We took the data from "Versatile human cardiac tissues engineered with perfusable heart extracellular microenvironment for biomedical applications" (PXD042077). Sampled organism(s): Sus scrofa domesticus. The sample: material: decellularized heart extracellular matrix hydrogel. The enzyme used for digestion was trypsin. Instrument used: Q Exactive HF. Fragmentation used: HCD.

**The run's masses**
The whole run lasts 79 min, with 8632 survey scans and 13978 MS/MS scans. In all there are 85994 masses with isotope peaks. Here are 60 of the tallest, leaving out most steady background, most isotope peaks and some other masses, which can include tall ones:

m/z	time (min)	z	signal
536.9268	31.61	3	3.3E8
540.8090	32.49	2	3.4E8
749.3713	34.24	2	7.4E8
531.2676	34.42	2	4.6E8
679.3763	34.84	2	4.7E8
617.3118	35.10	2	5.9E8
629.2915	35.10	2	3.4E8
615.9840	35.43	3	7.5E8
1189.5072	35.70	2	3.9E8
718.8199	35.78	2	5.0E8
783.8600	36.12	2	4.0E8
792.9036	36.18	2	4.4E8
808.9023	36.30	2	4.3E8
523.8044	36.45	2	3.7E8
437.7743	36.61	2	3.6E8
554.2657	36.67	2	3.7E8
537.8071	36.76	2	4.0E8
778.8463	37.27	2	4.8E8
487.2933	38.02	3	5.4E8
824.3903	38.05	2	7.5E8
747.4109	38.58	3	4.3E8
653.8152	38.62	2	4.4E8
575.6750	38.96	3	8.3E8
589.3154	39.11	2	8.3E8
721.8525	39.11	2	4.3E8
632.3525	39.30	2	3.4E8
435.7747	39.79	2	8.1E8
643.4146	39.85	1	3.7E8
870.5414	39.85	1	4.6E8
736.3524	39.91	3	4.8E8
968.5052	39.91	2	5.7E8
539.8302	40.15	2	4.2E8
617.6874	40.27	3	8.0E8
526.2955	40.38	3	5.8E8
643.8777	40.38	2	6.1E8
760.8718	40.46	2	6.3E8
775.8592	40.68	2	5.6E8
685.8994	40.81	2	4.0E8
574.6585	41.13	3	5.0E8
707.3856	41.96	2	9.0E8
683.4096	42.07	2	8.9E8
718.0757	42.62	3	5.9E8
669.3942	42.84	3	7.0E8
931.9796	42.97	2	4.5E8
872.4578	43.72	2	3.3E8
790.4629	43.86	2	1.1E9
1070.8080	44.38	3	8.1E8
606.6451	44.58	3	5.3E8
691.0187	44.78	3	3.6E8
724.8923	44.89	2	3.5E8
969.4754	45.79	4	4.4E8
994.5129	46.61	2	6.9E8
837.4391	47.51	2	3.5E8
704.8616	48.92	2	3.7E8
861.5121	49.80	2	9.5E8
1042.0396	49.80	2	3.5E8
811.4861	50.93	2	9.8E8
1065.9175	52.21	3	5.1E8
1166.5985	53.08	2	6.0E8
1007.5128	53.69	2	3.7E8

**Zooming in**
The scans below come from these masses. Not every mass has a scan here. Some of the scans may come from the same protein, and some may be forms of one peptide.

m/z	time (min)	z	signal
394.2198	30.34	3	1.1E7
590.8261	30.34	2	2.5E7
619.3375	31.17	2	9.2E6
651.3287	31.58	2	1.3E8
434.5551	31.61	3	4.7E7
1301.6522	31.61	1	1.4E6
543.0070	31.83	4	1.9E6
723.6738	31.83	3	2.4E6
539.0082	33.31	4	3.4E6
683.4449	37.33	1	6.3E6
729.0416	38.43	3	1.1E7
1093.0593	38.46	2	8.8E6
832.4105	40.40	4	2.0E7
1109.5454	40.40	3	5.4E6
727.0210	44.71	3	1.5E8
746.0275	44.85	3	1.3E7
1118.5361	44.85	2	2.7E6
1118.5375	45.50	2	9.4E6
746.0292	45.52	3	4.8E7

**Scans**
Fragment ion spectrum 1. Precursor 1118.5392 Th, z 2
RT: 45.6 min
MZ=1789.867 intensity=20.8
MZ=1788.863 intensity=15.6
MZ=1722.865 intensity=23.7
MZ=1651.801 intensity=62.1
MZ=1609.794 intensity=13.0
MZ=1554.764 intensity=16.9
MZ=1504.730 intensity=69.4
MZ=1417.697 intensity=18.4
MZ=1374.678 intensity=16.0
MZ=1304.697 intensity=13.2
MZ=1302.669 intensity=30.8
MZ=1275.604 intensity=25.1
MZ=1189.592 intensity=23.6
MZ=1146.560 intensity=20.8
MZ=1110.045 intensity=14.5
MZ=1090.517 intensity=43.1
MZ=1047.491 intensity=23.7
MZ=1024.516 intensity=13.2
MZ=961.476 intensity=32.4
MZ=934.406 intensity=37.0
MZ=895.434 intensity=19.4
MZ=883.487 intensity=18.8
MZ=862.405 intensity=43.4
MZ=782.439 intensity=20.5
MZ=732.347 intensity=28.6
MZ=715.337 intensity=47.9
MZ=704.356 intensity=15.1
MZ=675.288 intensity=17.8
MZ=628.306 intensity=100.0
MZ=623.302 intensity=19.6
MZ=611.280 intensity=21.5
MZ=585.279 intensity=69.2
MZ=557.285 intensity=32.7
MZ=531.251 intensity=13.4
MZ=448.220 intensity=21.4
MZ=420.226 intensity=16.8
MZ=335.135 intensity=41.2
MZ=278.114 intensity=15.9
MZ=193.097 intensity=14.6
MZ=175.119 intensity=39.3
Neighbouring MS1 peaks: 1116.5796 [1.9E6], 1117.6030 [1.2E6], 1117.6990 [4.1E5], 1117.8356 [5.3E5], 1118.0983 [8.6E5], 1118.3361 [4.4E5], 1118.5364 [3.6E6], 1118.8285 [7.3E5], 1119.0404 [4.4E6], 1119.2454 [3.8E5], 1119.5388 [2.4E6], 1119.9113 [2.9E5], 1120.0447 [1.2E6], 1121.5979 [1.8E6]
Matches: {"[Carbamidomethyl]-YGGLHFSDLVEVFSPPGSDR": 0.75}
Fragment assignments:
MZ=1789.867 intensity=20.8 ann=y16+i
MZ=1788.863 intensity=15.6 ann=y16
MZ=1722.865 intensity=23.7 ann=unassigned
MZ=1651.801 intensity=62.1 ann=y15
MZ=1609.794 intensity=13.0 ann=unassigned
MZ=1554.764 intensity=16.9 ann=unassigned
MZ=1504.730 intensity=69.4 ann=y14
MZ=1417.697 intensity=18.4 ann=y13
MZ=1374.678 intensity=16.0 ann=b12
MZ=1304.697 intensity=13.2 ann=unassigned
MZ=1302.669 intensity=30.8 ann=y12
MZ=1275.604 intensity=25.1 ann=b11
MZ=1189.592 intensity=23.6 ann=y11
MZ=1146.560 intensity=20.8 ann=b10
MZ=1110.045 intensity=14.5 ann=unassigned
MZ=1090.517 intensity=43.1 ann=y10
MZ=1047.491 intensity=23.7 ann=b9
MZ=1024.516 intensity=13.2 ann=unassigned
MZ=961.476 intensity=32.4 ann=y9
MZ=934.406 intensity=37.0 ann=b8
MZ=895.434 intensity=19.4 ann=unassigned
MZ=883.487 intensity=18.8 ann=unassigned
MZ=862.405 intensity=43.4 ann=y8
MZ=782.439 intensity=20.5 ann=unassigned
MZ=732.347 intensity=28.6 ann=b6
MZ=715.337 intensity=47.9 ann=y7
MZ=704.356 intensity=15.1 ann=a6
MZ=675.288 intensity=17.8 ann=unassigned
MZ=628.306 intensity=100.0 ann=y6
MZ=623.302 intensity=19.6 ann=unassigned
MZ=611.280 intensity=21.5 ann=y6-17
MZ=585.279 intensity=69.2 ann=b5
MZ=557.285 intensity=32.7 ann=a5
MZ=531.251 intensity=13.4 ann=y5
MZ=448.220 intensity=21.4 ann=b4
MZ=420.226 intensity=16.8 ann=a4
MZ=335.135 intensity=41.2 ann=b3
MZ=278.114 intensity=15.9 ann=b2
MZ=193.097 intensity=14.6 ann=a1
MZ=175.119 intensity=39.3 ann=y1

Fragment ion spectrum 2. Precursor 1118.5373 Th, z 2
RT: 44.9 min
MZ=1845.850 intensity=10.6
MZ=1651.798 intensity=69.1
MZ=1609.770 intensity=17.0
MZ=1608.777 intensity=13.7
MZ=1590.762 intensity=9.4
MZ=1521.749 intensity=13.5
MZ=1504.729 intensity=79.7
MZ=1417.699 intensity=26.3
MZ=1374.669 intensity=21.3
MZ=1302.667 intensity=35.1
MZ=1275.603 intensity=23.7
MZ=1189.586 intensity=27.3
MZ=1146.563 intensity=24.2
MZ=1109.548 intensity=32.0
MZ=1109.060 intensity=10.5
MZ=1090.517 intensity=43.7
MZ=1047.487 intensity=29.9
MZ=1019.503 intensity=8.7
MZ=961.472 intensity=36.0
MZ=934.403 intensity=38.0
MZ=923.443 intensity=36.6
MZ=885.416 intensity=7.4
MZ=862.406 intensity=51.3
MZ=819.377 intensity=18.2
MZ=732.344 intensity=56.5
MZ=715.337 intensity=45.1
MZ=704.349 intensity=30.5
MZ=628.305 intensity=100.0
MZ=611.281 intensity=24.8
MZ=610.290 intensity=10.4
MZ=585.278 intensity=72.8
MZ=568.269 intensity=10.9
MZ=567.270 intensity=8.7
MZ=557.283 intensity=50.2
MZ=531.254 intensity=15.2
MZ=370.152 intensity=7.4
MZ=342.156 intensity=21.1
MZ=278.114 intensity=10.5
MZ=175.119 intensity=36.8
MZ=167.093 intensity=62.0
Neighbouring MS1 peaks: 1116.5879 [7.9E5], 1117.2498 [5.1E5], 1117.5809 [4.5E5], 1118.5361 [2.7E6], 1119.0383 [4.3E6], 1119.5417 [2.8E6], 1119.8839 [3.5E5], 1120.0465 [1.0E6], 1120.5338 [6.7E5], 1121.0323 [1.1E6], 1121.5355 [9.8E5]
Matches: {"YGGLH[Carbamidomethyl]FSDLVEVFSPPGSDR": 0.90}
Fragment assignments:
MZ=1845.850 intensity=10.6 ann=unassigned
MZ=1651.798 intensity=69.1 ann=y15
MZ=1609.770 intensity=17.0 ann=b14+i
MZ=1608.777 intensity=13.7 ann=b14
MZ=1590.762 intensity=9.4 ann=b14-18
MZ=1521.749 intensity=13.5 ann=b13
MZ=1504.729 intensity=79.7 ann=y14
MZ=1417.699 intensity=26.3 ann=y13
MZ=1374.669 intensity=21.3 ann=b12
MZ=1302.667 intensity=35.1 ann=y12
MZ=1275.603 intensity=23.7 ann=b11
MZ=1189.586 intensity=27.3 ann=y11
MZ=1146.563 intensity=24.2 ann=b10
MZ=1109.548 intensity=32.0 ann=unassigned
MZ=1109.060 intensity=10.5 ann=unassigned
MZ=1090.517 intensity=43.7 ann=y10
MZ=1047.487 intensity=29.9 ann=b9
MZ=1019.503 intensity=8.7 ann=unassigned
MZ=961.472 intensity=36.0 ann=y9
MZ=934.403 intensity=38.0 ann=b8
MZ=923.443 intensity=36.6 ann=y16^2
MZ=885.416 intensity=7.4 ann=unassigned
MZ=862.406 intensity=51.3 ann=y8
MZ=819.377 intensity=18.2 ann=b7
MZ=732.344 intensity=56.5 ann=b6
MZ=715.337 intensity=45.1 ann=y7
MZ=704.349 intensity=30.5 ann=a6
MZ=628.305 intensity=100.0 ann=y6
MZ=611.281 intensity=24.8 ann=y6-17
MZ=610.290 intensity=10.4 ann=y6-18
MZ=585.278 intensity=72.8 ann=b5
MZ=568.269 intensity=10.9 ann=unassigned
MZ=567.270 intensity=8.7 ann=b5-18
MZ=557.283 intensity=50.2 ann=a5
MZ=531.254 intensity=15.2 ann=y5
MZ=370.152 intensity=7.4 ann=unassigned
MZ=342.156 intensity=21.1 ann=internal H[Carbamidomethyl]F
MZ=278.114 intensity=10.5 ann=b3
MZ=175.119 intensity=36.8 ann=y1
MZ=167.093 intensity=62.0 ann=unassigned

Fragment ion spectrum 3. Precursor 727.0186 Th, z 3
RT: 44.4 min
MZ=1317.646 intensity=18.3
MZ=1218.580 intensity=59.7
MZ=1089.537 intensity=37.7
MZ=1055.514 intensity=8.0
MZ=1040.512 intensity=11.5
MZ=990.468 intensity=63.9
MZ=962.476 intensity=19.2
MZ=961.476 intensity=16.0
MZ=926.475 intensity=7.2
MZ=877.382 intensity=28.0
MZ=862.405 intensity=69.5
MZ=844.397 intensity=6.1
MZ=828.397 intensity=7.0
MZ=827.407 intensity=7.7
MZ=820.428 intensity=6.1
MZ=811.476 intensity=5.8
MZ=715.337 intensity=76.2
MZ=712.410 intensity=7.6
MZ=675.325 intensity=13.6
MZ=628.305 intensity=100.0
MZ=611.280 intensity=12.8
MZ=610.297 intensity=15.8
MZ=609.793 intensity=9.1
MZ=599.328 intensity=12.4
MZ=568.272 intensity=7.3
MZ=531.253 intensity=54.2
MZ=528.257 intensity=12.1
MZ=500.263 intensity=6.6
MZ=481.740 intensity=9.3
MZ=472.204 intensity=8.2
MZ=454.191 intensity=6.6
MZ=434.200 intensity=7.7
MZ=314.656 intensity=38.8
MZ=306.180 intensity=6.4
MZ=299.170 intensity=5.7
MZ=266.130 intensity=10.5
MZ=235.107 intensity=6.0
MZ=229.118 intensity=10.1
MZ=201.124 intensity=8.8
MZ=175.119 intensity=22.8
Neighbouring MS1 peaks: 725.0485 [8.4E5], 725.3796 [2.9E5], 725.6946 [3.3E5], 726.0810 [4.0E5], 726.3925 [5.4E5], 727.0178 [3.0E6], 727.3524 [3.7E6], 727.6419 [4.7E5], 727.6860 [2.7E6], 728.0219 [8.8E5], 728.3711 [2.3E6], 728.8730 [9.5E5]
Relative to scan 2, this peptide measures about 57.03 Da lighter. The peaks in common include that scan's y1, y5, y6, y7, y8 and y9. Shifted by that mass: scan 2's b5 to 528.257, b6 to 675.325, b8 to 877.382, b9 to 990.468, b10 to 1089.537.
Matches: {"YGGLHFSDLVEVFSPPGSDR": 0.99}
Fragment assignments:
MZ=1317.646 intensity=18.3 ann=b12
MZ=1218.580 intensity=59.7 ann=b11
MZ=1089.537 intensity=37.7 ann=b10
MZ=1055.514 intensity=8.0 ann=unassigned
MZ=1040.512 intensity=11.5 ann=unassigned
MZ=990.468 intensity=63.9 ann=b9
MZ=962.476 intensity=19.2 ann=a9
MZ=961.476 intensity=16.0 ann=y9
MZ=926.475 intensity=7.2 ann=unassigned
MZ=877.382 intensity=28.0 ann=b8
MZ=862.405 intensity=69.5 ann=y8
MZ=844.397 intensity=6.1 ann=y8-18
MZ=828.397 intensity=7.0 ann=unassigned
MZ=827.407 intensity=7.7 ann=unassigned
MZ=820.428 intensity=6.1 ann=unassigned
MZ=811.476 intensity=5.8 ann=unassigned
MZ=715.337 intensity=76.2 ann=y7
MZ=712.410 intensity=7.6 ann=unassigned
MZ=675.325 intensity=13.6 ann=b6
MZ=628.305 intensity=100.0 ann=y6
MZ=611.280 intensity=12.8 ann=y6-17
MZ=610.297 intensity=15.8 ann=y6-18
MZ=609.793 intensity=9.1 ann=b11^2
MZ=599.328 intensity=12.4 ann=unassigned
MZ=568.272 intensity=7.3 ann=unassigned
MZ=531.253 intensity=54.2 ann=y5
MZ=528.257 intensity=12.1 ann=b5
MZ=500.263 intensity=6.6 ann=a5
MZ=481.740 intensity=9.3 ann=unassigned
MZ=472.204 intensity=8.2 ann=unassigned
MZ=454.191 intensity=6.6 ann=internal PPGSD
MZ=434.200 intensity=7.7 ann=y4
MZ=314.656 intensity=38.8 ann=y6^2
MZ=306.180 intensity=6.4 ann=unassigned
MZ=299.170 intensity=5.7 ann=unassigned
MZ=266.130 intensity=10.5 ann=y5^2
MZ=235.107 intensity=6.0 ann=internal FS
MZ=229.118 intensity=10.1 ann=internal DL
MZ=201.124 intensity=8.8 ann=internal DL-28
MZ=175.119 intensity=22.8 ann=y1

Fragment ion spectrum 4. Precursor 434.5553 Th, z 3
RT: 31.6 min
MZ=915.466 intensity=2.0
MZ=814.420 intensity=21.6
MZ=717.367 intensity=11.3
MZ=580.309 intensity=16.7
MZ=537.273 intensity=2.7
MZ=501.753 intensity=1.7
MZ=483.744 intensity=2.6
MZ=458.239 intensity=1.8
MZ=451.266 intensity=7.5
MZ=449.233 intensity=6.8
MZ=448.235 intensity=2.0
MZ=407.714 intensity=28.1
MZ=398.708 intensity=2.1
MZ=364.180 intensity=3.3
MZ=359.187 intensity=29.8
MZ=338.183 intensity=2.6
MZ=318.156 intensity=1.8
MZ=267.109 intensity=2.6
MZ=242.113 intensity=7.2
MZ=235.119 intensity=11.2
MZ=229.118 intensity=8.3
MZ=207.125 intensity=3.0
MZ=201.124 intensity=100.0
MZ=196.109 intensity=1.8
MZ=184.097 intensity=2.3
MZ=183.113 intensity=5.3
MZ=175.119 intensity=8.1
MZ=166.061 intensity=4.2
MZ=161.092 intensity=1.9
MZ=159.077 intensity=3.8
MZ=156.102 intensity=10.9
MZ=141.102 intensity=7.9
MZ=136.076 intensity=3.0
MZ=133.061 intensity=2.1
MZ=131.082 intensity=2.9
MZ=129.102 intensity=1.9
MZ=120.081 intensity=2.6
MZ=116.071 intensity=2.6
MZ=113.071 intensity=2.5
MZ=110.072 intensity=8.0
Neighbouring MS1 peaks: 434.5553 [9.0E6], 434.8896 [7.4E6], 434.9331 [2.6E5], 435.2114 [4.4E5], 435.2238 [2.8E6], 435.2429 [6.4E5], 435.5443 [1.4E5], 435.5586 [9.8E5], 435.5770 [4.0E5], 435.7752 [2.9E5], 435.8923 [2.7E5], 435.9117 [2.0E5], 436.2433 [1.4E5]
Matches: {"DIASTPHELYR": 0.99}
Fragment assignments:
MZ=915.466 intensity=2.0 ann=y7
MZ=814.420 intensity=21.6 ann=y6
MZ=717.367 intensity=11.3 ann=y5
MZ=580.309 intensity=16.7 ann=y4
MZ=537.273 intensity=2.7 ann=y9^2
MZ=501.753 intensity=1.7 ann=y8^2
MZ=483.744 intensity=2.6 ann=unassigned
MZ=458.239 intensity=1.8 ann=y7^2
MZ=451.266 intensity=7.5 ann=y3
MZ=449.233 intensity=6.8 ann=y7-18^2
MZ=448.235 intensity=2.0 ann=unassigned
MZ=407.714 intensity=28.1 ann=y6^2
MZ=398.708 intensity=2.1 ann=y6-18^2
MZ=364.180 intensity=3.3 ann=unassigned
MZ=359.187 intensity=29.8 ann=y5^2
MZ=338.183 intensity=2.6 ann=y2
MZ=318.156 intensity=1.8 ann=unassigned
MZ=267.109 intensity=2.6 ann=internal HE
MZ=242.113 intensity=7.2 ann=unassigned
MZ=235.119 intensity=11.2 ann=internal PH
MZ=229.118 intensity=8.3 ann=b2
MZ=207.125 intensity=3.0 ann=internal PH-28
MZ=201.124 intensity=100.0 ann=a2
MZ=196.109 intensity=1.8 ann=unassigned
MZ=184.097 intensity=2.3 ann=unassigned
MZ=183.113 intensity=5.3 ann=unassigned
MZ=175.119 intensity=8.1 ann=y1
MZ=166.061 intensity=4.2 ann=unassigned
MZ=161.092 intensity=1.9 ann=unassigned
MZ=159.077 intensity=3.8 ann=internal AS
MZ=156.102 intensity=10.9 ann=unassigned
MZ=141.102 intensity=7.9 ann=unassigned
MZ=136.076 intensity=3.0 ann=immonium Y
MZ=133.061 intensity=2.1 ann=unassigned
MZ=131.082 intensity=2.9 ann=internal AS-28
MZ=129.102 intensity=1.9 ann=unassigned
MZ=120.081 intensity=2.6 ann=unassigned
MZ=116.071 intensity=2.6 ann=unassigned
MZ=113.071 intensity=2.5 ann=unassigned
MZ=110.072 intensity=8.0 ann=immonium H

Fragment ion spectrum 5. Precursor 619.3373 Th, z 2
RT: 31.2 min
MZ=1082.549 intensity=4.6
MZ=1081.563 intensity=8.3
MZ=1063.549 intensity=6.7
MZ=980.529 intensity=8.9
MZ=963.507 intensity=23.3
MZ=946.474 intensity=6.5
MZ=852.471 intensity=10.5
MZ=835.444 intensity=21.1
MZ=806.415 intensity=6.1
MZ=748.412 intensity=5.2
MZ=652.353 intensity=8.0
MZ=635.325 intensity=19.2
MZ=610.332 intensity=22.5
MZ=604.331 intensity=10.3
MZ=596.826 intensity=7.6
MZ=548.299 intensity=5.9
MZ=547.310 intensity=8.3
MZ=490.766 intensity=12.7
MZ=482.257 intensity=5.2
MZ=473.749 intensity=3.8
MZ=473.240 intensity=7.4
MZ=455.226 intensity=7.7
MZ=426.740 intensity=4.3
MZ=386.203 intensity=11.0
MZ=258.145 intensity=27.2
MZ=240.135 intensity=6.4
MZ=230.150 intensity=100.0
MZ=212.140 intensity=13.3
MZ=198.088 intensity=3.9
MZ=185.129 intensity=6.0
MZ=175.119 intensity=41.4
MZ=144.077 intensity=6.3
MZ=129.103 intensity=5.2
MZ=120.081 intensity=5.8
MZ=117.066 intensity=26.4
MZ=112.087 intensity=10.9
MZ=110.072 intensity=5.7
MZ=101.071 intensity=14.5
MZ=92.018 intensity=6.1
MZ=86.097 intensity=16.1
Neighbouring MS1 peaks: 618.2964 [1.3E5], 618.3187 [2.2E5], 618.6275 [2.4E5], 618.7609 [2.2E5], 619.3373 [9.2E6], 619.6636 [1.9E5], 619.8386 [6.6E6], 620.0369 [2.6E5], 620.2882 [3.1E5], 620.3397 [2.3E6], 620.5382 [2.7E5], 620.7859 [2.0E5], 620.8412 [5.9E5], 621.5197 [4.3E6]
Matches: {"[Carbamidomethyl]-SLQSISSFRR": 0.75}
Fragment assignments:
MZ=1082.549 intensity=4.6 ann=unassigned
MZ=1081.563 intensity=8.3 ann=unassigned
MZ=1063.549 intensity=6.7 ann=b9
MZ=980.529 intensity=8.9 ann=y8
MZ=963.507 intensity=23.3 ann=y8-17
MZ=946.474 intensity=6.5 ann=unassigned
MZ=852.471 intensity=10.5 ann=y7
MZ=835.444 intensity=21.1 ann=y7-17
MZ=806.415 intensity=6.1 ann=unassigned
MZ=748.412 intensity=5.2 ann=y6-17
MZ=652.353 intensity=8.0 ann=y5
MZ=635.325 intensity=19.2 ann=y5-17
MZ=610.332 intensity=22.5 ann=parent-18^2
MZ=604.331 intensity=10.3 ann=unassigned
MZ=596.826 intensity=7.6 ann=unassigned
MZ=548.299 intensity=5.9 ann=y4-17
MZ=547.310 intensity=8.3 ann=y9^2
MZ=490.766 intensity=12.7 ann=y8^2
MZ=482.257 intensity=5.2 ann=y8-17^2
MZ=473.749 intensity=3.8 ann=unassigned
MZ=473.240 intensity=7.4 ann=b4
MZ=455.226 intensity=7.7 ann=b4-18
MZ=426.740 intensity=4.3 ann=y7^2
MZ=386.203 intensity=11.0 ann=b3
MZ=258.145 intensity=27.2 ann=b2
MZ=240.135 intensity=6.4 ann=b2-18
MZ=230.150 intensity=100.0 ann=a2
MZ=212.140 intensity=13.3 ann=unassigned
MZ=198.088 intensity=3.9 ann=unassigned
MZ=185.129 intensity=6.0 ann=unassigned
MZ=175.119 intensity=41.4 ann=y1
MZ=144.077 intensity=6.3 ann=unassigned
MZ=129.103 intensity=5.2 ann=unassigned
MZ=120.081 intensity=5.8 ann=immonium F
MZ=117.066 intensity=26.4 ann=a1
MZ=112.087 intensity=10.9 ann=immonium R-17
MZ=110.072 intensity=5.7 ann=unassigned
MZ=101.071 intensity=14.5 ann=immonium Q
MZ=92.018 intensity=6.1 ann=unassigned
MZ=86.097 intensity=16.1 ann=immonium L/I

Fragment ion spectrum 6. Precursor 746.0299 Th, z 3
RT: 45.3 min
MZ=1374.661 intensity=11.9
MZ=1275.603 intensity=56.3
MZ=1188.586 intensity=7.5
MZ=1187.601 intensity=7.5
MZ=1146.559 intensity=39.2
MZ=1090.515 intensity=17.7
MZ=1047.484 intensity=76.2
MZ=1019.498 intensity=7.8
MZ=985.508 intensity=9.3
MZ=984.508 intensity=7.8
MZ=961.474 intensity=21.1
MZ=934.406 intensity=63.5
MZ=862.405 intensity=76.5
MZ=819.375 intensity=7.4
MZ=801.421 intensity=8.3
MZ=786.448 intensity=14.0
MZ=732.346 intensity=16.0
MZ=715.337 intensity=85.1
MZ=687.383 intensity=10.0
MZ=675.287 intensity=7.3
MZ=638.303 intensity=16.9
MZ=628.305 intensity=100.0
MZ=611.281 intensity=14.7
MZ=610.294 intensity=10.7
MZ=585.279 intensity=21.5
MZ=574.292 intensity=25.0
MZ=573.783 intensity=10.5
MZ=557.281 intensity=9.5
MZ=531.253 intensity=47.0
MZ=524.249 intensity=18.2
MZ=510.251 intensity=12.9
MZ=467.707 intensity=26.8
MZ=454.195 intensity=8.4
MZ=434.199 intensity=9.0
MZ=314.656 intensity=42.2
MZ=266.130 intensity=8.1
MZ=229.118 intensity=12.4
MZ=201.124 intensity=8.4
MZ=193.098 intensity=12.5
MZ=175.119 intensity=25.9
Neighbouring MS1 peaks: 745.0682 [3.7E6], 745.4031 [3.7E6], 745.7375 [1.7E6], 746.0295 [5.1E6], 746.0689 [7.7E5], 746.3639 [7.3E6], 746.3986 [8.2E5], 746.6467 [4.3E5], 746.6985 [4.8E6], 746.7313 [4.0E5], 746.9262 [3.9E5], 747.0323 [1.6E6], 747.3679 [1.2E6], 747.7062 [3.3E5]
Matches: {"[Carbamidomethyl]-YGGLHFSDLVEVFSPPGSDR": 0.35, "YGGLH[Carbamidomethyl]FSDLVEVFSPPGSDR": 0.30}
The peaks do not settle the modification site.
Fragment assignments, assuming the first:
MZ=1374.661 intensity=11.9 ann=b12
MZ=1275.603 intensity=56.3 ann=b11
MZ=1188.586 intensity=7.5 ann=unassigned
MZ=1187.601 intensity=7.5 ann=unassigned
MZ=1146.559 intensity=39.2 ann=b10
MZ=1090.515 intensity=17.7 ann=y10
MZ=1047.484 intensity=76.2 ann=b9
MZ=1019.498 intensity=7.8 ann=a9
MZ=985.508 intensity=9.3 ann=unassigned
MZ=984.508 intensity=7.8 ann=unassigned
MZ=961.474 intensity=21.1 ann=y9
MZ=934.406 intensity=63.5 ann=b8
MZ=862.405 intensity=76.5 ann=y8
MZ=819.375 intensity=7.4 ann=b7
MZ=801.421 intensity=8.3 ann=unassigned
MZ=786.448 intensity=14.0 ann=unassigned
MZ=732.346 intensity=16.0 ann=b6
MZ=715.337 intensity=85.1 ann=y7
MZ=687.383 intensity=10.0 ann=unassigned
MZ=675.287 intensity=7.3 ann=unassigned
MZ=638.303 intensity=16.9 ann=b11^2
MZ=628.305 intensity=100.0 ann=y6
MZ=611.281 intensity=14.7 ann=y6-17
MZ=610.294 intensity=10.7 ann=y6-18
MZ=585.279 intensity=21.5 ann=b5
MZ=574.292 intensity=25.0 ann=unassigned
MZ=573.783 intensity=10.5 ann=b10^2
MZ=557.281 intensity=9.5 ann=a5
MZ=531.253 intensity=47.0 ann=y5
MZ=524.249 intensity=18.2 ann=b9^2
MZ=510.251 intensity=12.9 ann=unassigned
MZ=467.707 intensity=26.8 ann=b8^2
MZ=454.195 intensity=8.4 ann=internal PPGSD
MZ=434.199 intensity=9.0 ann=y4
MZ=314.656 intensity=42.2 ann=y6^2
MZ=266.130 intensity=8.1 ann=y5^2
MZ=229.118 intensity=12.4 ann=internal DL
MZ=201.124 intensity=8.4 ann=internal DL-28
MZ=193.098 intensity=12.5 ann=a1
MZ=175.119 intensity=25.9 ann=y1

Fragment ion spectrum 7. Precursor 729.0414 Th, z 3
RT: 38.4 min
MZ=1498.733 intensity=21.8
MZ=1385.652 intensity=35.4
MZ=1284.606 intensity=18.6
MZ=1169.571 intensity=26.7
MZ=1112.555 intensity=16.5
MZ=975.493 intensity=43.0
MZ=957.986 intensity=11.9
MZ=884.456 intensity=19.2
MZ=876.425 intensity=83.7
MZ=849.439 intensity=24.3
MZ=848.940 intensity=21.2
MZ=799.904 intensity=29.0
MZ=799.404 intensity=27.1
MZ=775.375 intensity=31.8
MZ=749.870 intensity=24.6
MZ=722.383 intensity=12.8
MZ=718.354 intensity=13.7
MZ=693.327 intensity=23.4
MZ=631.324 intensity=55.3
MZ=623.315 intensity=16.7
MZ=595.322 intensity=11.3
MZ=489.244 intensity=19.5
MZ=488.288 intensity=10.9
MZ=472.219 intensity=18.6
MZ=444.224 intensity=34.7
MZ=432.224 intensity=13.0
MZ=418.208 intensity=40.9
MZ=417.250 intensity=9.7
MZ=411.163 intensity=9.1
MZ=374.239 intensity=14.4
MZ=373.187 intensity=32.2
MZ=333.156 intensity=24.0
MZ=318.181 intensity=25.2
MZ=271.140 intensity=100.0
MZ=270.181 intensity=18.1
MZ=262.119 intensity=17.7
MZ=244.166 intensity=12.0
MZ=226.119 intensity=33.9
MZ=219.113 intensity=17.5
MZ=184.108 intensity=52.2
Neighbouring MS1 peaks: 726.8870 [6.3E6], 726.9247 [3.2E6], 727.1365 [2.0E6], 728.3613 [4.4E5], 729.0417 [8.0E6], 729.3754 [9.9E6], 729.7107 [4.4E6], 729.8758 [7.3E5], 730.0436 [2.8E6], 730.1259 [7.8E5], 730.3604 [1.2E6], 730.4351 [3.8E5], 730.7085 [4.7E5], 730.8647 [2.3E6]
Matches: {"[Carbamidomethyl]-VNFAVVITDGHVTGSPC[Carbamidomethyl]GGIK": 0.50}
Fragment assignments:
MZ=1498.733 intensity=21.8 ann=y15
MZ=1385.652 intensity=35.4 ann=y14
MZ=1284.606 intensity=18.6 ann=y13
MZ=1169.571 intensity=26.7 ann=y12
MZ=1112.555 intensity=16.5 ann=y11
MZ=975.493 intensity=43.0 ann=y10
MZ=957.986 intensity=11.9 ann=y19^2
MZ=884.456 intensity=19.2 ann=y18^2
MZ=876.425 intensity=83.7 ann=y9
MZ=849.439 intensity=24.3 ann=y17^2+i
MZ=848.940 intensity=21.2 ann=y17^2
MZ=799.904 intensity=29.0 ann=y16^2+i
MZ=799.404 intensity=27.1 ann=y16^2
MZ=775.375 intensity=31.8 ann=y8
MZ=749.870 intensity=24.6 ann=y15^2
MZ=722.383 intensity=12.8 ann=unassigned
MZ=718.354 intensity=13.7 ann=y7
MZ=693.327 intensity=23.4 ann=y14^2
MZ=631.324 intensity=55.3 ann=y6
MZ=623.315 intensity=16.7 ann=unassigned
MZ=595.322 intensity=11.3 ann=unassigned
MZ=489.244 intensity=19.5 ann=b4
MZ=488.288 intensity=10.9 ann=unassigned
MZ=472.219 intensity=18.6 ann=b4-17
MZ=444.224 intensity=34.7 ann=unassigned
MZ=432.224 intensity=13.0 ann=internal NFAV
MZ=418.208 intensity=40.9 ann=b3
MZ=417.250 intensity=9.7 ann=internal FAVV
MZ=411.163 intensity=9.1 ann=internal TDGH
MZ=374.239 intensity=14.4 ann=y4
MZ=373.187 intensity=32.2 ann=unassigned
MZ=333.156 intensity=24.0 ann=internal NFA
MZ=318.181 intensity=25.2 ann=internal FAV
MZ=271.140 intensity=100.0 ann=b2
MZ=270.181 intensity=18.1 ann=internal AVV
MZ=262.119 intensity=17.7 ann=internal NF
MZ=244.166 intensity=12.0 ann=unassigned
MZ=226.119 intensity=33.9 ann=unassigned
MZ=219.113 intensity=17.5 ann=internal FA
MZ=184.108 intensity=52.2 ann=unassigned

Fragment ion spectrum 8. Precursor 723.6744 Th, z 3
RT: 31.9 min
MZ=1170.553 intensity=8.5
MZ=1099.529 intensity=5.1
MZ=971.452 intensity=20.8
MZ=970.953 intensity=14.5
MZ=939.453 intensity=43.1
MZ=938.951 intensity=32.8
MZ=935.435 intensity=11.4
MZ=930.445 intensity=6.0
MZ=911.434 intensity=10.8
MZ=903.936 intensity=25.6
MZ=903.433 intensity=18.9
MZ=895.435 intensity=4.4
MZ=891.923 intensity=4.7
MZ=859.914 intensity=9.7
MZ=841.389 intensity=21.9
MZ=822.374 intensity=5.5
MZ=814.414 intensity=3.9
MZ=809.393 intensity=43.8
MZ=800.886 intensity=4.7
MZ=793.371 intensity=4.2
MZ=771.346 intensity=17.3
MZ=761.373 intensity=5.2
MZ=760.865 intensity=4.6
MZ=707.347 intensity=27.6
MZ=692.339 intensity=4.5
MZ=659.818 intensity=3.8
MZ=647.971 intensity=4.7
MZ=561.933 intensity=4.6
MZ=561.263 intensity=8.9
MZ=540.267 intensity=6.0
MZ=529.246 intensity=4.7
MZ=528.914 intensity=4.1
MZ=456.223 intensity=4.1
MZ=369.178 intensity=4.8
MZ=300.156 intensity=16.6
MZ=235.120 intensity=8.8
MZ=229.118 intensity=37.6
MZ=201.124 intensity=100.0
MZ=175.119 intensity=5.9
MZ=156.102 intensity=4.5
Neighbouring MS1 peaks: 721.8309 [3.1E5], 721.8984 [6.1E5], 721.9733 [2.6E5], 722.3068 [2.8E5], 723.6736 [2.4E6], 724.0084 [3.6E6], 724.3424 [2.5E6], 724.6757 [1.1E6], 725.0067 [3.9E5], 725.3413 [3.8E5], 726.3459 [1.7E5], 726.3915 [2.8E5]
Compared with scan 4, this peptide measures about 867.36 Da heavier. The peaks in common include that scan's b2 and y1. Shifted by that mass, divided by the ion's charge: scan 4's y6^2 to 841.389 (y13^2 here), y7^2 to 891.923 (y14^2 here), y8^2 to 935.435 (y15^2 here), y9^2 to 970.953 (y16^2 here).
Matches: {"DIASTPHELYRN[Deamidated]NYATM[Oxidation]R": 0.85}
Fragment assignments:
MZ=1170.553 intensity=8.5 ann=unassigned
MZ=1099.529 intensity=5.1 ann=unassigned
MZ=971.452 intensity=20.8 ann=y16^2+i
MZ=970.953 intensity=14.5 ann=y16^2
MZ=939.453 intensity=43.1 ann=y16-64^2+i
MZ=938.951 intensity=32.8 ann=y16-64^2
MZ=935.435 intensity=11.4 ann=y15^2
MZ=930.445 intensity=6.0 ann=unassigned
MZ=911.434 intensity=10.8 ann=unassigned
MZ=903.936 intensity=25.6 ann=y15-64^2+i
MZ=903.433 intensity=18.9 ann=y15-64^2
MZ=895.435 intensity=4.4 ann=unassigned
MZ=891.923 intensity=4.7 ann=y14^2
MZ=859.914 intensity=9.7 ann=y14-64^2
MZ=841.389 intensity=21.9 ann=y13^2
MZ=822.374 intensity=5.5 ann=y7-64
MZ=814.414 intensity=3.9 ann=unassigned
MZ=809.393 intensity=43.8 ann=y13-64^2
MZ=800.886 intensity=4.7 ann=unassigned
MZ=793.371 intensity=4.2 ann=unassigned
MZ=771.346 intensity=17.3 ann=y6
MZ=761.373 intensity=5.2 ann=unassigned
MZ=760.865 intensity=4.6 ann=unassigned
MZ=707.347 intensity=27.6 ann=y6-64
MZ=692.339 intensity=4.5 ann=unassigned
MZ=659.818 intensity=3.8 ann=y10^2
MZ=647.971 intensity=4.7 ann=unassigned
MZ=561.933 intensity=4.6 ann=unassigned
MZ=561.263 intensity=8.9 ann=unassigned
MZ=540.267 intensity=6.0 ann=unassigned
MZ=529.246 intensity=4.7 ann=unassigned
MZ=528.914 intensity=4.1 ann=unassigned
MZ=456.223 intensity=4.1 ann=unassigned
MZ=369.178 intensity=4.8 ann=b4-18
MZ=300.156 intensity=16.6 ann=b3
MZ=235.120 intensity=8.8 ann=internal PH
MZ=229.118 intensity=37.6 ann=b2
MZ=201.124 intensity=100.0 ann=a2
MZ=175.119 intensity=5.9 ann=y1
MZ=156.102 intensity=4.5 ann=unassigned

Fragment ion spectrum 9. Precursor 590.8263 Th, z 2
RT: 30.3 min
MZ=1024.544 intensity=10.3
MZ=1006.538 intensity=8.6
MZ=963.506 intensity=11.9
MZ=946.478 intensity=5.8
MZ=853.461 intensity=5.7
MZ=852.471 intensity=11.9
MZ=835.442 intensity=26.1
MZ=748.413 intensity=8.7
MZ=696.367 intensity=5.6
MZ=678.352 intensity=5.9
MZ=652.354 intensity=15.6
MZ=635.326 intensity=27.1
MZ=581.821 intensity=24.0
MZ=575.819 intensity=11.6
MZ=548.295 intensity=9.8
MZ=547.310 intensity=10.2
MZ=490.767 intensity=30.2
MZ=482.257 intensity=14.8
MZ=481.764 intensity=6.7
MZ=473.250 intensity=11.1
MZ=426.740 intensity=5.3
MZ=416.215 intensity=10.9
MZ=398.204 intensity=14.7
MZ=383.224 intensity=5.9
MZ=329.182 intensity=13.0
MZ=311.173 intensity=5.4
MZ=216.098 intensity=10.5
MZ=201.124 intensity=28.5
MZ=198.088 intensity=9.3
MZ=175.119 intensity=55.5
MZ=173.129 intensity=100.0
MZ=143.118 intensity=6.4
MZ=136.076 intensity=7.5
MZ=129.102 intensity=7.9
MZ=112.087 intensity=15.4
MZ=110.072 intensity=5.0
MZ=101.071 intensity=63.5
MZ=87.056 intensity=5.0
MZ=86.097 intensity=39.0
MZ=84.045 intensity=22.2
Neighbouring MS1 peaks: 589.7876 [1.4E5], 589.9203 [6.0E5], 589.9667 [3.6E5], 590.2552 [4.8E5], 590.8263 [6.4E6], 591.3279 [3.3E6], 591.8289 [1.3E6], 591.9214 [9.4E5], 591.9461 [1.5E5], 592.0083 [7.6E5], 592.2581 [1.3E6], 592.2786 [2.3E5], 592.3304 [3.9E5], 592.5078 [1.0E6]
Matches: {"SLQSISSFRR": 0.99}
Fragment assignments:
MZ=1024.544 intensity=10.3 ann=unassigned
MZ=1006.538 intensity=8.6 ann=b9
MZ=963.506 intensity=11.9 ann=y8-17
MZ=946.478 intensity=5.8 ann=unassigned
MZ=853.461 intensity=5.7 ann=unassigned
MZ=852.471 intensity=11.9 ann=y7
MZ=835.442 intensity=26.1 ann=y7-17
MZ=748.413 intensity=8.7 ann=y6-17
MZ=696.367 intensity=5.6 ann=unassigned
MZ=678.352 intensity=5.9 ann=unassigned
MZ=652.354 intensity=15.6 ann=y5
MZ=635.326 intensity=27.1 ann=y5-17
MZ=581.821 intensity=24.0 ann=parent-18^2
MZ=575.819 intensity=11.6 ann=unassigned
MZ=548.295 intensity=9.8 ann=y4-17
MZ=547.310 intensity=10.2 ann=y9^2
MZ=490.767 intensity=30.2 ann=y8^2
MZ=482.257 intensity=14.8 ann=y8-17^2
MZ=481.764 intensity=6.7 ann=y8-18^2
MZ=473.250 intensity=11.1 ann=unassigned
MZ=426.740 intensity=5.3 ann=y7^2
MZ=416.215 intensity=10.9 ann=b4
MZ=398.204 intensity=14.7 ann=b4-18
MZ=383.224 intensity=5.9 ann=y6^2
MZ=329.182 intensity=13.0 ann=b3
MZ=311.173 intensity=5.4 ann=b3-18
MZ=216.098 intensity=10.5 ann=internal QS
MZ=201.124 intensity=28.5 ann=b2
MZ=198.088 intensity=9.3 ann=internal QS-18
MZ=175.119 intensity=55.5 ann=y1
MZ=173.129 intensity=100.0 ann=a2
MZ=143.118 intensity=6.4 ann=unassigned
MZ=136.076 intensity=7.5 ann=unassigned
MZ=129.102 intensity=7.9 ann=unassigned
MZ=112.087 intensity=15.4 ann=immonium R-17
MZ=110.072 intensity=5.0 ann=unassigned
MZ=101.071 intensity=63.5 ann=immonium Q
MZ=87.056 intensity=5.0 ann=unassigned
MZ=86.097 intensity=39.0 ann=immonium L/I
MZ=84.045 intensity=22.2 ann=immonium Q-17

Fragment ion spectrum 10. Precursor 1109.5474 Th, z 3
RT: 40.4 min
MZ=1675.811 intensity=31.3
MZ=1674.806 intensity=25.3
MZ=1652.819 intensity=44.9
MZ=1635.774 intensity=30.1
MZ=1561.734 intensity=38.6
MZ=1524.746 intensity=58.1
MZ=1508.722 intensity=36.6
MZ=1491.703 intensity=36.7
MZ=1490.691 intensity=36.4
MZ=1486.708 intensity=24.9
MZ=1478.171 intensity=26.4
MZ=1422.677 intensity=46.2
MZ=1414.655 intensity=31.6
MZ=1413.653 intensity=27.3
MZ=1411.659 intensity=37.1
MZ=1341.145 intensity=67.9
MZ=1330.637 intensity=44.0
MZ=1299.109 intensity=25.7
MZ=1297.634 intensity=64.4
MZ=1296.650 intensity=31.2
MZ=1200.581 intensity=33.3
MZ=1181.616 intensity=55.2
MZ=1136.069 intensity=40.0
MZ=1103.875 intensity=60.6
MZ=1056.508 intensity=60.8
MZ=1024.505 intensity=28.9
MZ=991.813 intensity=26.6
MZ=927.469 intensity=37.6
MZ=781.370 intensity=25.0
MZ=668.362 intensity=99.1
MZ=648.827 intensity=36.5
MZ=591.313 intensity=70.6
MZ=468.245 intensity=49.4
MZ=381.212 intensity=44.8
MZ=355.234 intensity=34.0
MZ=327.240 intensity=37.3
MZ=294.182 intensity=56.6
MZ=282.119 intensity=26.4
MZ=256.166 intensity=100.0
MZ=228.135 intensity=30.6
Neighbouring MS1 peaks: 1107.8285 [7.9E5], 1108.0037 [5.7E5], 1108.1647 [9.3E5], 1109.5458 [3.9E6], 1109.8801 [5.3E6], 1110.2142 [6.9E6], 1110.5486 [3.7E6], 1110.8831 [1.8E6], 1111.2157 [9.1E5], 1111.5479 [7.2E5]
Matches: {"VGVVQYSH[Carbamidomethyl]EGTFEAIQLDDERIDSLSSFK": 0.90}
Fragment assignments:
MZ=1675.811 intensity=31.3 ann=b15+i
MZ=1674.806 intensity=25.3 ann=b15
MZ=1652.819 intensity=44.9 ann=y14
MZ=1635.774 intensity=30.1 ann=y14-17
MZ=1561.734 intensity=38.6 ann=b14
MZ=1524.746 intensity=58.1 ann=y13
MZ=1508.722 intensity=36.6 ann=b27-17^2
MZ=1491.703 intensity=36.7 ann=b13+i
MZ=1490.691 intensity=36.4 ann=b13
MZ=1486.708 intensity=24.9 ann=y25^2
MZ=1478.171 intensity=26.4 ann=y25-17^2
MZ=1422.677 intensity=46.2 ann=y24^2
MZ=1414.655 intensity=31.6 ann=unassigned
MZ=1413.653 intensity=27.3 ann=y24-18^2
MZ=1411.659 intensity=37.1 ann=y12
MZ=1341.145 intensity=67.9 ann=y23^2
MZ=1330.637 intensity=44.0 ann=unassigned
MZ=1299.109 intensity=25.7 ann=unassigned
MZ=1297.634 intensity=64.4 ann=y22^2
MZ=1296.650 intensity=31.2 ann=y11
MZ=1200.581 intensity=33.3 ann=y21^2
MZ=1181.616 intensity=55.2 ann=y10
MZ=1136.069 intensity=40.0 ann=y20^2
MZ=1103.875 intensity=60.6 ann=parent-17^3
MZ=1056.508 intensity=60.8 ann=b9
MZ=1024.505 intensity=28.9 ann=unassigned
MZ=991.813 intensity=26.6 ann=unassigned
MZ=927.469 intensity=37.6 ann=b8
MZ=781.370 intensity=25.0 ann=b14^2
MZ=668.362 intensity=99.1 ann=y6
MZ=648.827 intensity=36.5 ann=y11^2
MZ=591.313 intensity=70.6 ann=y10^2
MZ=468.245 intensity=49.4 ann=y4
MZ=381.212 intensity=44.8 ann=y3
MZ=355.234 intensity=34.0 ann=b4
MZ=327.240 intensity=37.3 ann=a4
MZ=294.182 intensity=56.6 ann=y2
MZ=282.119 intensity=26.4 ann=internal SH[Carbamidomethyl]
MZ=256.166 intensity=100.0 ann=b3
MZ=228.135 intensity=30.6 ann=internal VQ

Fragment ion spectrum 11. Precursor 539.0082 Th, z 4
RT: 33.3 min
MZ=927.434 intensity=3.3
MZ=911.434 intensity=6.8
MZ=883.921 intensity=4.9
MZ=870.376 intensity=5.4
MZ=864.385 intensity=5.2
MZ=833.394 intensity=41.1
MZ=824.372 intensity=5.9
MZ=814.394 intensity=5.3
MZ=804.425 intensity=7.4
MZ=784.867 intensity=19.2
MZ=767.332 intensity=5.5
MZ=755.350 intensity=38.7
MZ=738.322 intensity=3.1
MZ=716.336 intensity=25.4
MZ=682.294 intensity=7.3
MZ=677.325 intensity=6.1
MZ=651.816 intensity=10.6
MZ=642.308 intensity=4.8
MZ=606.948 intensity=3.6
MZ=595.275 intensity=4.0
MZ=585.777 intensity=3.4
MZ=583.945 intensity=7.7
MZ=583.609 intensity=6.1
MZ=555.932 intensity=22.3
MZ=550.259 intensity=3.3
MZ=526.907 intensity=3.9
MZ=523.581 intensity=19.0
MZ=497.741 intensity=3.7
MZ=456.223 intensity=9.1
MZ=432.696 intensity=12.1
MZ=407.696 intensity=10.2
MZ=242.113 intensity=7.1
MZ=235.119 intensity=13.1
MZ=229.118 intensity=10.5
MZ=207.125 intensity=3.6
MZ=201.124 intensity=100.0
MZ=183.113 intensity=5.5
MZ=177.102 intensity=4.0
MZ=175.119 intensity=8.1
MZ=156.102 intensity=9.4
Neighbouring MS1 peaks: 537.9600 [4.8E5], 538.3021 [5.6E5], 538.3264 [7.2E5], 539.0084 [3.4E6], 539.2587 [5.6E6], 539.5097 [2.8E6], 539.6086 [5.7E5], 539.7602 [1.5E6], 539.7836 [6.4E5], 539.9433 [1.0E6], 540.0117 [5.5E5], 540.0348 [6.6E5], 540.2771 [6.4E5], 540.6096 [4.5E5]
Compared with scan 8, the neutral mass is about 16.00 Da lighter. Recurring here: that scan's b2 and y1. Shifted by that mass, divided by the ion's charge: that scan's y6 to 755.350, y10^2 to 651.816, y13^2 to 833.394, y14^2 to 883.921, y15^2 to 927.434.
Matches: {"DIASTPHELYRN[Deamidated]NYATMR": 0.75, "DIASTPHELYRNN[Deamidated]YATMR": 0.20}
The peaks do not settle the modification site.
Fragment assignments, assuming the first:
MZ=927.434 intensity=3.3 ann=y15^2
MZ=911.434 intensity=6.8 ann=unassigned
MZ=883.921 intensity=4.9 ann=y14^2
MZ=870.376 intensity=5.4 ann=y7
MZ=864.385 intensity=5.2 ann=unassigned
MZ=833.394 intensity=41.1 ann=y13^2
MZ=824.372 intensity=5.9 ann=unassigned
MZ=814.394 intensity=5.3 ann=unassigned
MZ=804.425 intensity=7.4 ann=unassigned
MZ=784.867 intensity=19.2 ann=y12^2
MZ=767.332 intensity=5.5 ann=unassigned
MZ=755.350 intensity=38.7 ann=y6
MZ=738.322 intensity=3.1 ann=y6-17
MZ=716.336 intensity=25.4 ann=y11^2
MZ=682.294 intensity=7.3 ann=unassigned
MZ=677.325 intensity=6.1 ann=unassigned
MZ=651.816 intensity=10.6 ann=y10^2
MZ=642.308 intensity=4.8 ann=y16^3
MZ=606.948 intensity=3.6 ann=unassigned
MZ=595.275 intensity=4.0 ann=y9^2
MZ=585.777 intensity=3.4 ann=unassigned
MZ=583.945 intensity=7.7 ann=unassigned
MZ=583.609 intensity=6.1 ann=unassigned
MZ=555.932 intensity=22.3 ann=y13^3
MZ=550.259 intensity=3.3 ann=unassigned
MZ=526.907 intensity=3.9 ann=unassigned
MZ=523.581 intensity=19.0 ann=y12^3
MZ=497.741 intensity=3.7 ann=unassigned
MZ=456.223 intensity=9.1 ann=unassigned
MZ=432.696 intensity=12.1 ann=unassigned
MZ=407.696 intensity=10.2 ann=unassigned
MZ=242.113 intensity=7.1 ann=unassigned
MZ=235.119 intensity=13.1 ann=internal PH
MZ=229.118 intensity=10.5 ann=b2
MZ=207.125 intensity=3.6 ann=internal PH-28
MZ=201.124 intensity=100.0 ann=a2
MZ=183.113 intensity=5.5 ann=unassigned
MZ=177.102 intensity=4.0 ann=unassigned
MZ=175.119 intensity=8.1 ann=y1
MZ=156.102 intensity=9.4 ann=unassigned

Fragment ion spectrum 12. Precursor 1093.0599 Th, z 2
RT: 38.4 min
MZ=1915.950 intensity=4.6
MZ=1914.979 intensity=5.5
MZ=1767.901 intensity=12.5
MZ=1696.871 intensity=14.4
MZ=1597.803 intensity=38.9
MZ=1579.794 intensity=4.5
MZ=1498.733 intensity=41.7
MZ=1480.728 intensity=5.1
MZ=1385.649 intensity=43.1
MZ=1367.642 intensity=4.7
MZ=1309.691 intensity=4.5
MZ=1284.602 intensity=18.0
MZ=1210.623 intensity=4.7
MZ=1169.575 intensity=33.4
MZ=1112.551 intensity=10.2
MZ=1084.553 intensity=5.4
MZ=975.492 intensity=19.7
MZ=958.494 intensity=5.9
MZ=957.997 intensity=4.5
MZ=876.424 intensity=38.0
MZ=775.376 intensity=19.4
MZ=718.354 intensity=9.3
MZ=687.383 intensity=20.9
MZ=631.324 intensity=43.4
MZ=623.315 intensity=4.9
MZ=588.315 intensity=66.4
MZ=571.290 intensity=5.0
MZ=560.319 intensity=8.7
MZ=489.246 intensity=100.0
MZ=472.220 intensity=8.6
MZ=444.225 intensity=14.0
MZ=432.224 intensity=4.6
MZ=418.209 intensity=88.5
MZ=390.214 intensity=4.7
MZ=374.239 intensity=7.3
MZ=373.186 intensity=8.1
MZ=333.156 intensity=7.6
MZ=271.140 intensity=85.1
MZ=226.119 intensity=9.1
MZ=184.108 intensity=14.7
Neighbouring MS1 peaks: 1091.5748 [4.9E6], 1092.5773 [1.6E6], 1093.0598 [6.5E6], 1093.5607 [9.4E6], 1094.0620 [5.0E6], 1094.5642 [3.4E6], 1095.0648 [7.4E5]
Matches: {"[Carbamidomethyl]-VNFAVVITDGHVTGSPC[Carbamidomethyl]GGIK": 0.65}
Fragment assignments:
MZ=1915.950 intensity=4.6 ann=unassigned
MZ=1914.979 intensity=5.5 ann=y19
MZ=1767.901 intensity=12.5 ann=y18
MZ=1696.871 intensity=14.4 ann=y17
MZ=1597.803 intensity=38.9 ann=y16
MZ=1579.794 intensity=4.5 ann=y16-18
MZ=1498.733 intensity=41.7 ann=y15
MZ=1480.728 intensity=5.1 ann=y15-18
MZ=1385.649 intensity=43.1 ann=y14
MZ=1367.642 intensity=4.7 ann=y14-18
MZ=1309.691 intensity=4.5 ann=b12
MZ=1284.602 intensity=18.0 ann=y13
MZ=1210.623 intensity=4.7 ann=b11
MZ=1169.575 intensity=33.4 ann=y12
MZ=1112.551 intensity=10.2 ann=y11
MZ=1084.553 intensity=5.4 ann=parent-17^2
MZ=975.492 intensity=19.7 ann=y10
MZ=958.494 intensity=5.9 ann=y19^2+i
MZ=957.997 intensity=4.5 ann=y19^2
MZ=876.424 intensity=38.0 ann=y9
MZ=775.376 intensity=19.4 ann=y8
MZ=718.354 intensity=9.3 ann=y7
MZ=687.383 intensity=20.9 ann=b6
MZ=631.324 intensity=43.4 ann=y6
MZ=623.315 intensity=4.9 ann=unassigned
MZ=588.315 intensity=66.4 ann=b5
MZ=571.290 intensity=5.0 ann=b5-17
MZ=560.319 intensity=8.7 ann=a5
MZ=489.246 intensity=100.0 ann=b4
MZ=472.220 intensity=8.6 ann=b4-17
MZ=444.225 intensity=14.0 ann=unassigned
MZ=432.224 intensity=4.6 ann=internal NFAV
MZ=418.209 intensity=88.5 ann=b3
MZ=390.214 intensity=4.7 ann=a3
MZ=374.239 intensity=7.3 ann=y4
MZ=373.186 intensity=8.1 ann=unassigned
MZ=333.156 intensity=7.6 ann=internal NFA
MZ=271.140 intensity=85.1 ann=b2
MZ=226.119 intensity=9.1 ann=unassigned
MZ=184.108 intensity=14.7 ann=unassigned

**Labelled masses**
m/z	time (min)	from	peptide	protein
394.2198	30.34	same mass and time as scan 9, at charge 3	SLQSISSFRR	Collagen alpha-2(VI) chain (A0A480W6C8)
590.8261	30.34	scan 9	SLQSISSFRR	Collagen alpha-2(VI) chain (A0A480W6C8)
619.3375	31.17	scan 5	[Carbamidomethyl]-SLQSISSFRR (uncertain)	Collagen alpha-2(VI) chain (A0A480W6C8), if the peptide is right
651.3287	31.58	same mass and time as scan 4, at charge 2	DIASTPHELYR	Collagen alpha-2(VI) chain (A0A480W6C8)
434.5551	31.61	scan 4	DIASTPHELYR	Collagen alpha-2(VI) chain (A0A480W6C8)
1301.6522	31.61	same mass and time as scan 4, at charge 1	DIASTPHELYR	Collagen alpha-2(VI) chain (A0A480W6C8)
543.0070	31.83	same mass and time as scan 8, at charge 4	DIASTPHELYRN[Deamidated]NYATM[Oxidation]R	Collagen alpha-2(VI) chain (A0A480W6C8)
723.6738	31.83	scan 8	DIASTPHELYRN[Deamidated]NYATM[Oxidation]R	Collagen alpha-2(VI) chain (A0A480W6C8)
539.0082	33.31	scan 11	DIASTPHELYRN[Deamidated]NYATMR (site uncertain)	Collagen alpha-2(VI) chain (A0A480W6C8)
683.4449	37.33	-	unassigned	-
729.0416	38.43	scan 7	[Carbamidomethyl]-VNFAVVITDGHVTGSPC[Carbamidomethyl]GGIK (uncertain)	Collagen alpha-2(VI) chain (A0A480W6C8), if the peptide is right
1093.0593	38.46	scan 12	[Carbamidomethyl]-VNFAVVITDGHVTGSPC[Carbamidomethyl]GGIK (uncertain)	Collagen alpha-2(VI) chain (A0A480W6C8), if the peptide is right
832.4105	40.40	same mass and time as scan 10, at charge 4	VGVVQYSH[Carbamidomethyl]EGTFEAIQLDDERIDSLSSFK	Collagen alpha-2(VI) chain (A0A480W6C8)
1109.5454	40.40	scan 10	VGVVQYSH[Carbamidomethyl]EGTFEAIQLDDERIDSLSSFK	Collagen alpha-2(VI) chain (A0A480W6C8)
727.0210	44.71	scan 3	YGGLHFSDLVEVFSPPGSDR	Collagen alpha-2(VI) chain (A0A480W6C8)
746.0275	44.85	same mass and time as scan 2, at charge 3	YGGLH[Carbamidomethyl]FSDLVEVFSPPGSDR	Collagen alpha-2(VI) chain (A0A480W6C8)
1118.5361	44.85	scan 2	YGGLH[Carbamidomethyl]FSDLVEVFSPPGSDR	Collagen alpha-2(VI) chain (A0A480W6C8)
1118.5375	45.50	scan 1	[Carbamidomethyl]-YGGLHFSDLVEVFSPPGSDR (uncertain)	Collagen alpha-2(VI) chain (A0A480W6C8), if the peptide is right
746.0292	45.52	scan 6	[Carbamidomethyl]-YGGLHFSDLVEVFSPPGSDR (only a guess)	Collagen alpha-2(VI) chain (A0A480W6C8), if the peptide is right

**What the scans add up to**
- Scans 2, 3, 4, 8, 9, 10 and 11: 5 peptides of Collagen alpha-2(VI) chain (A0A480W6C8). These scans cover residues 104-123, 129-138, 211-228 and 668-696 of its 1027 residues. Scans 1, 5, 6, 7 and 12 may belong here too.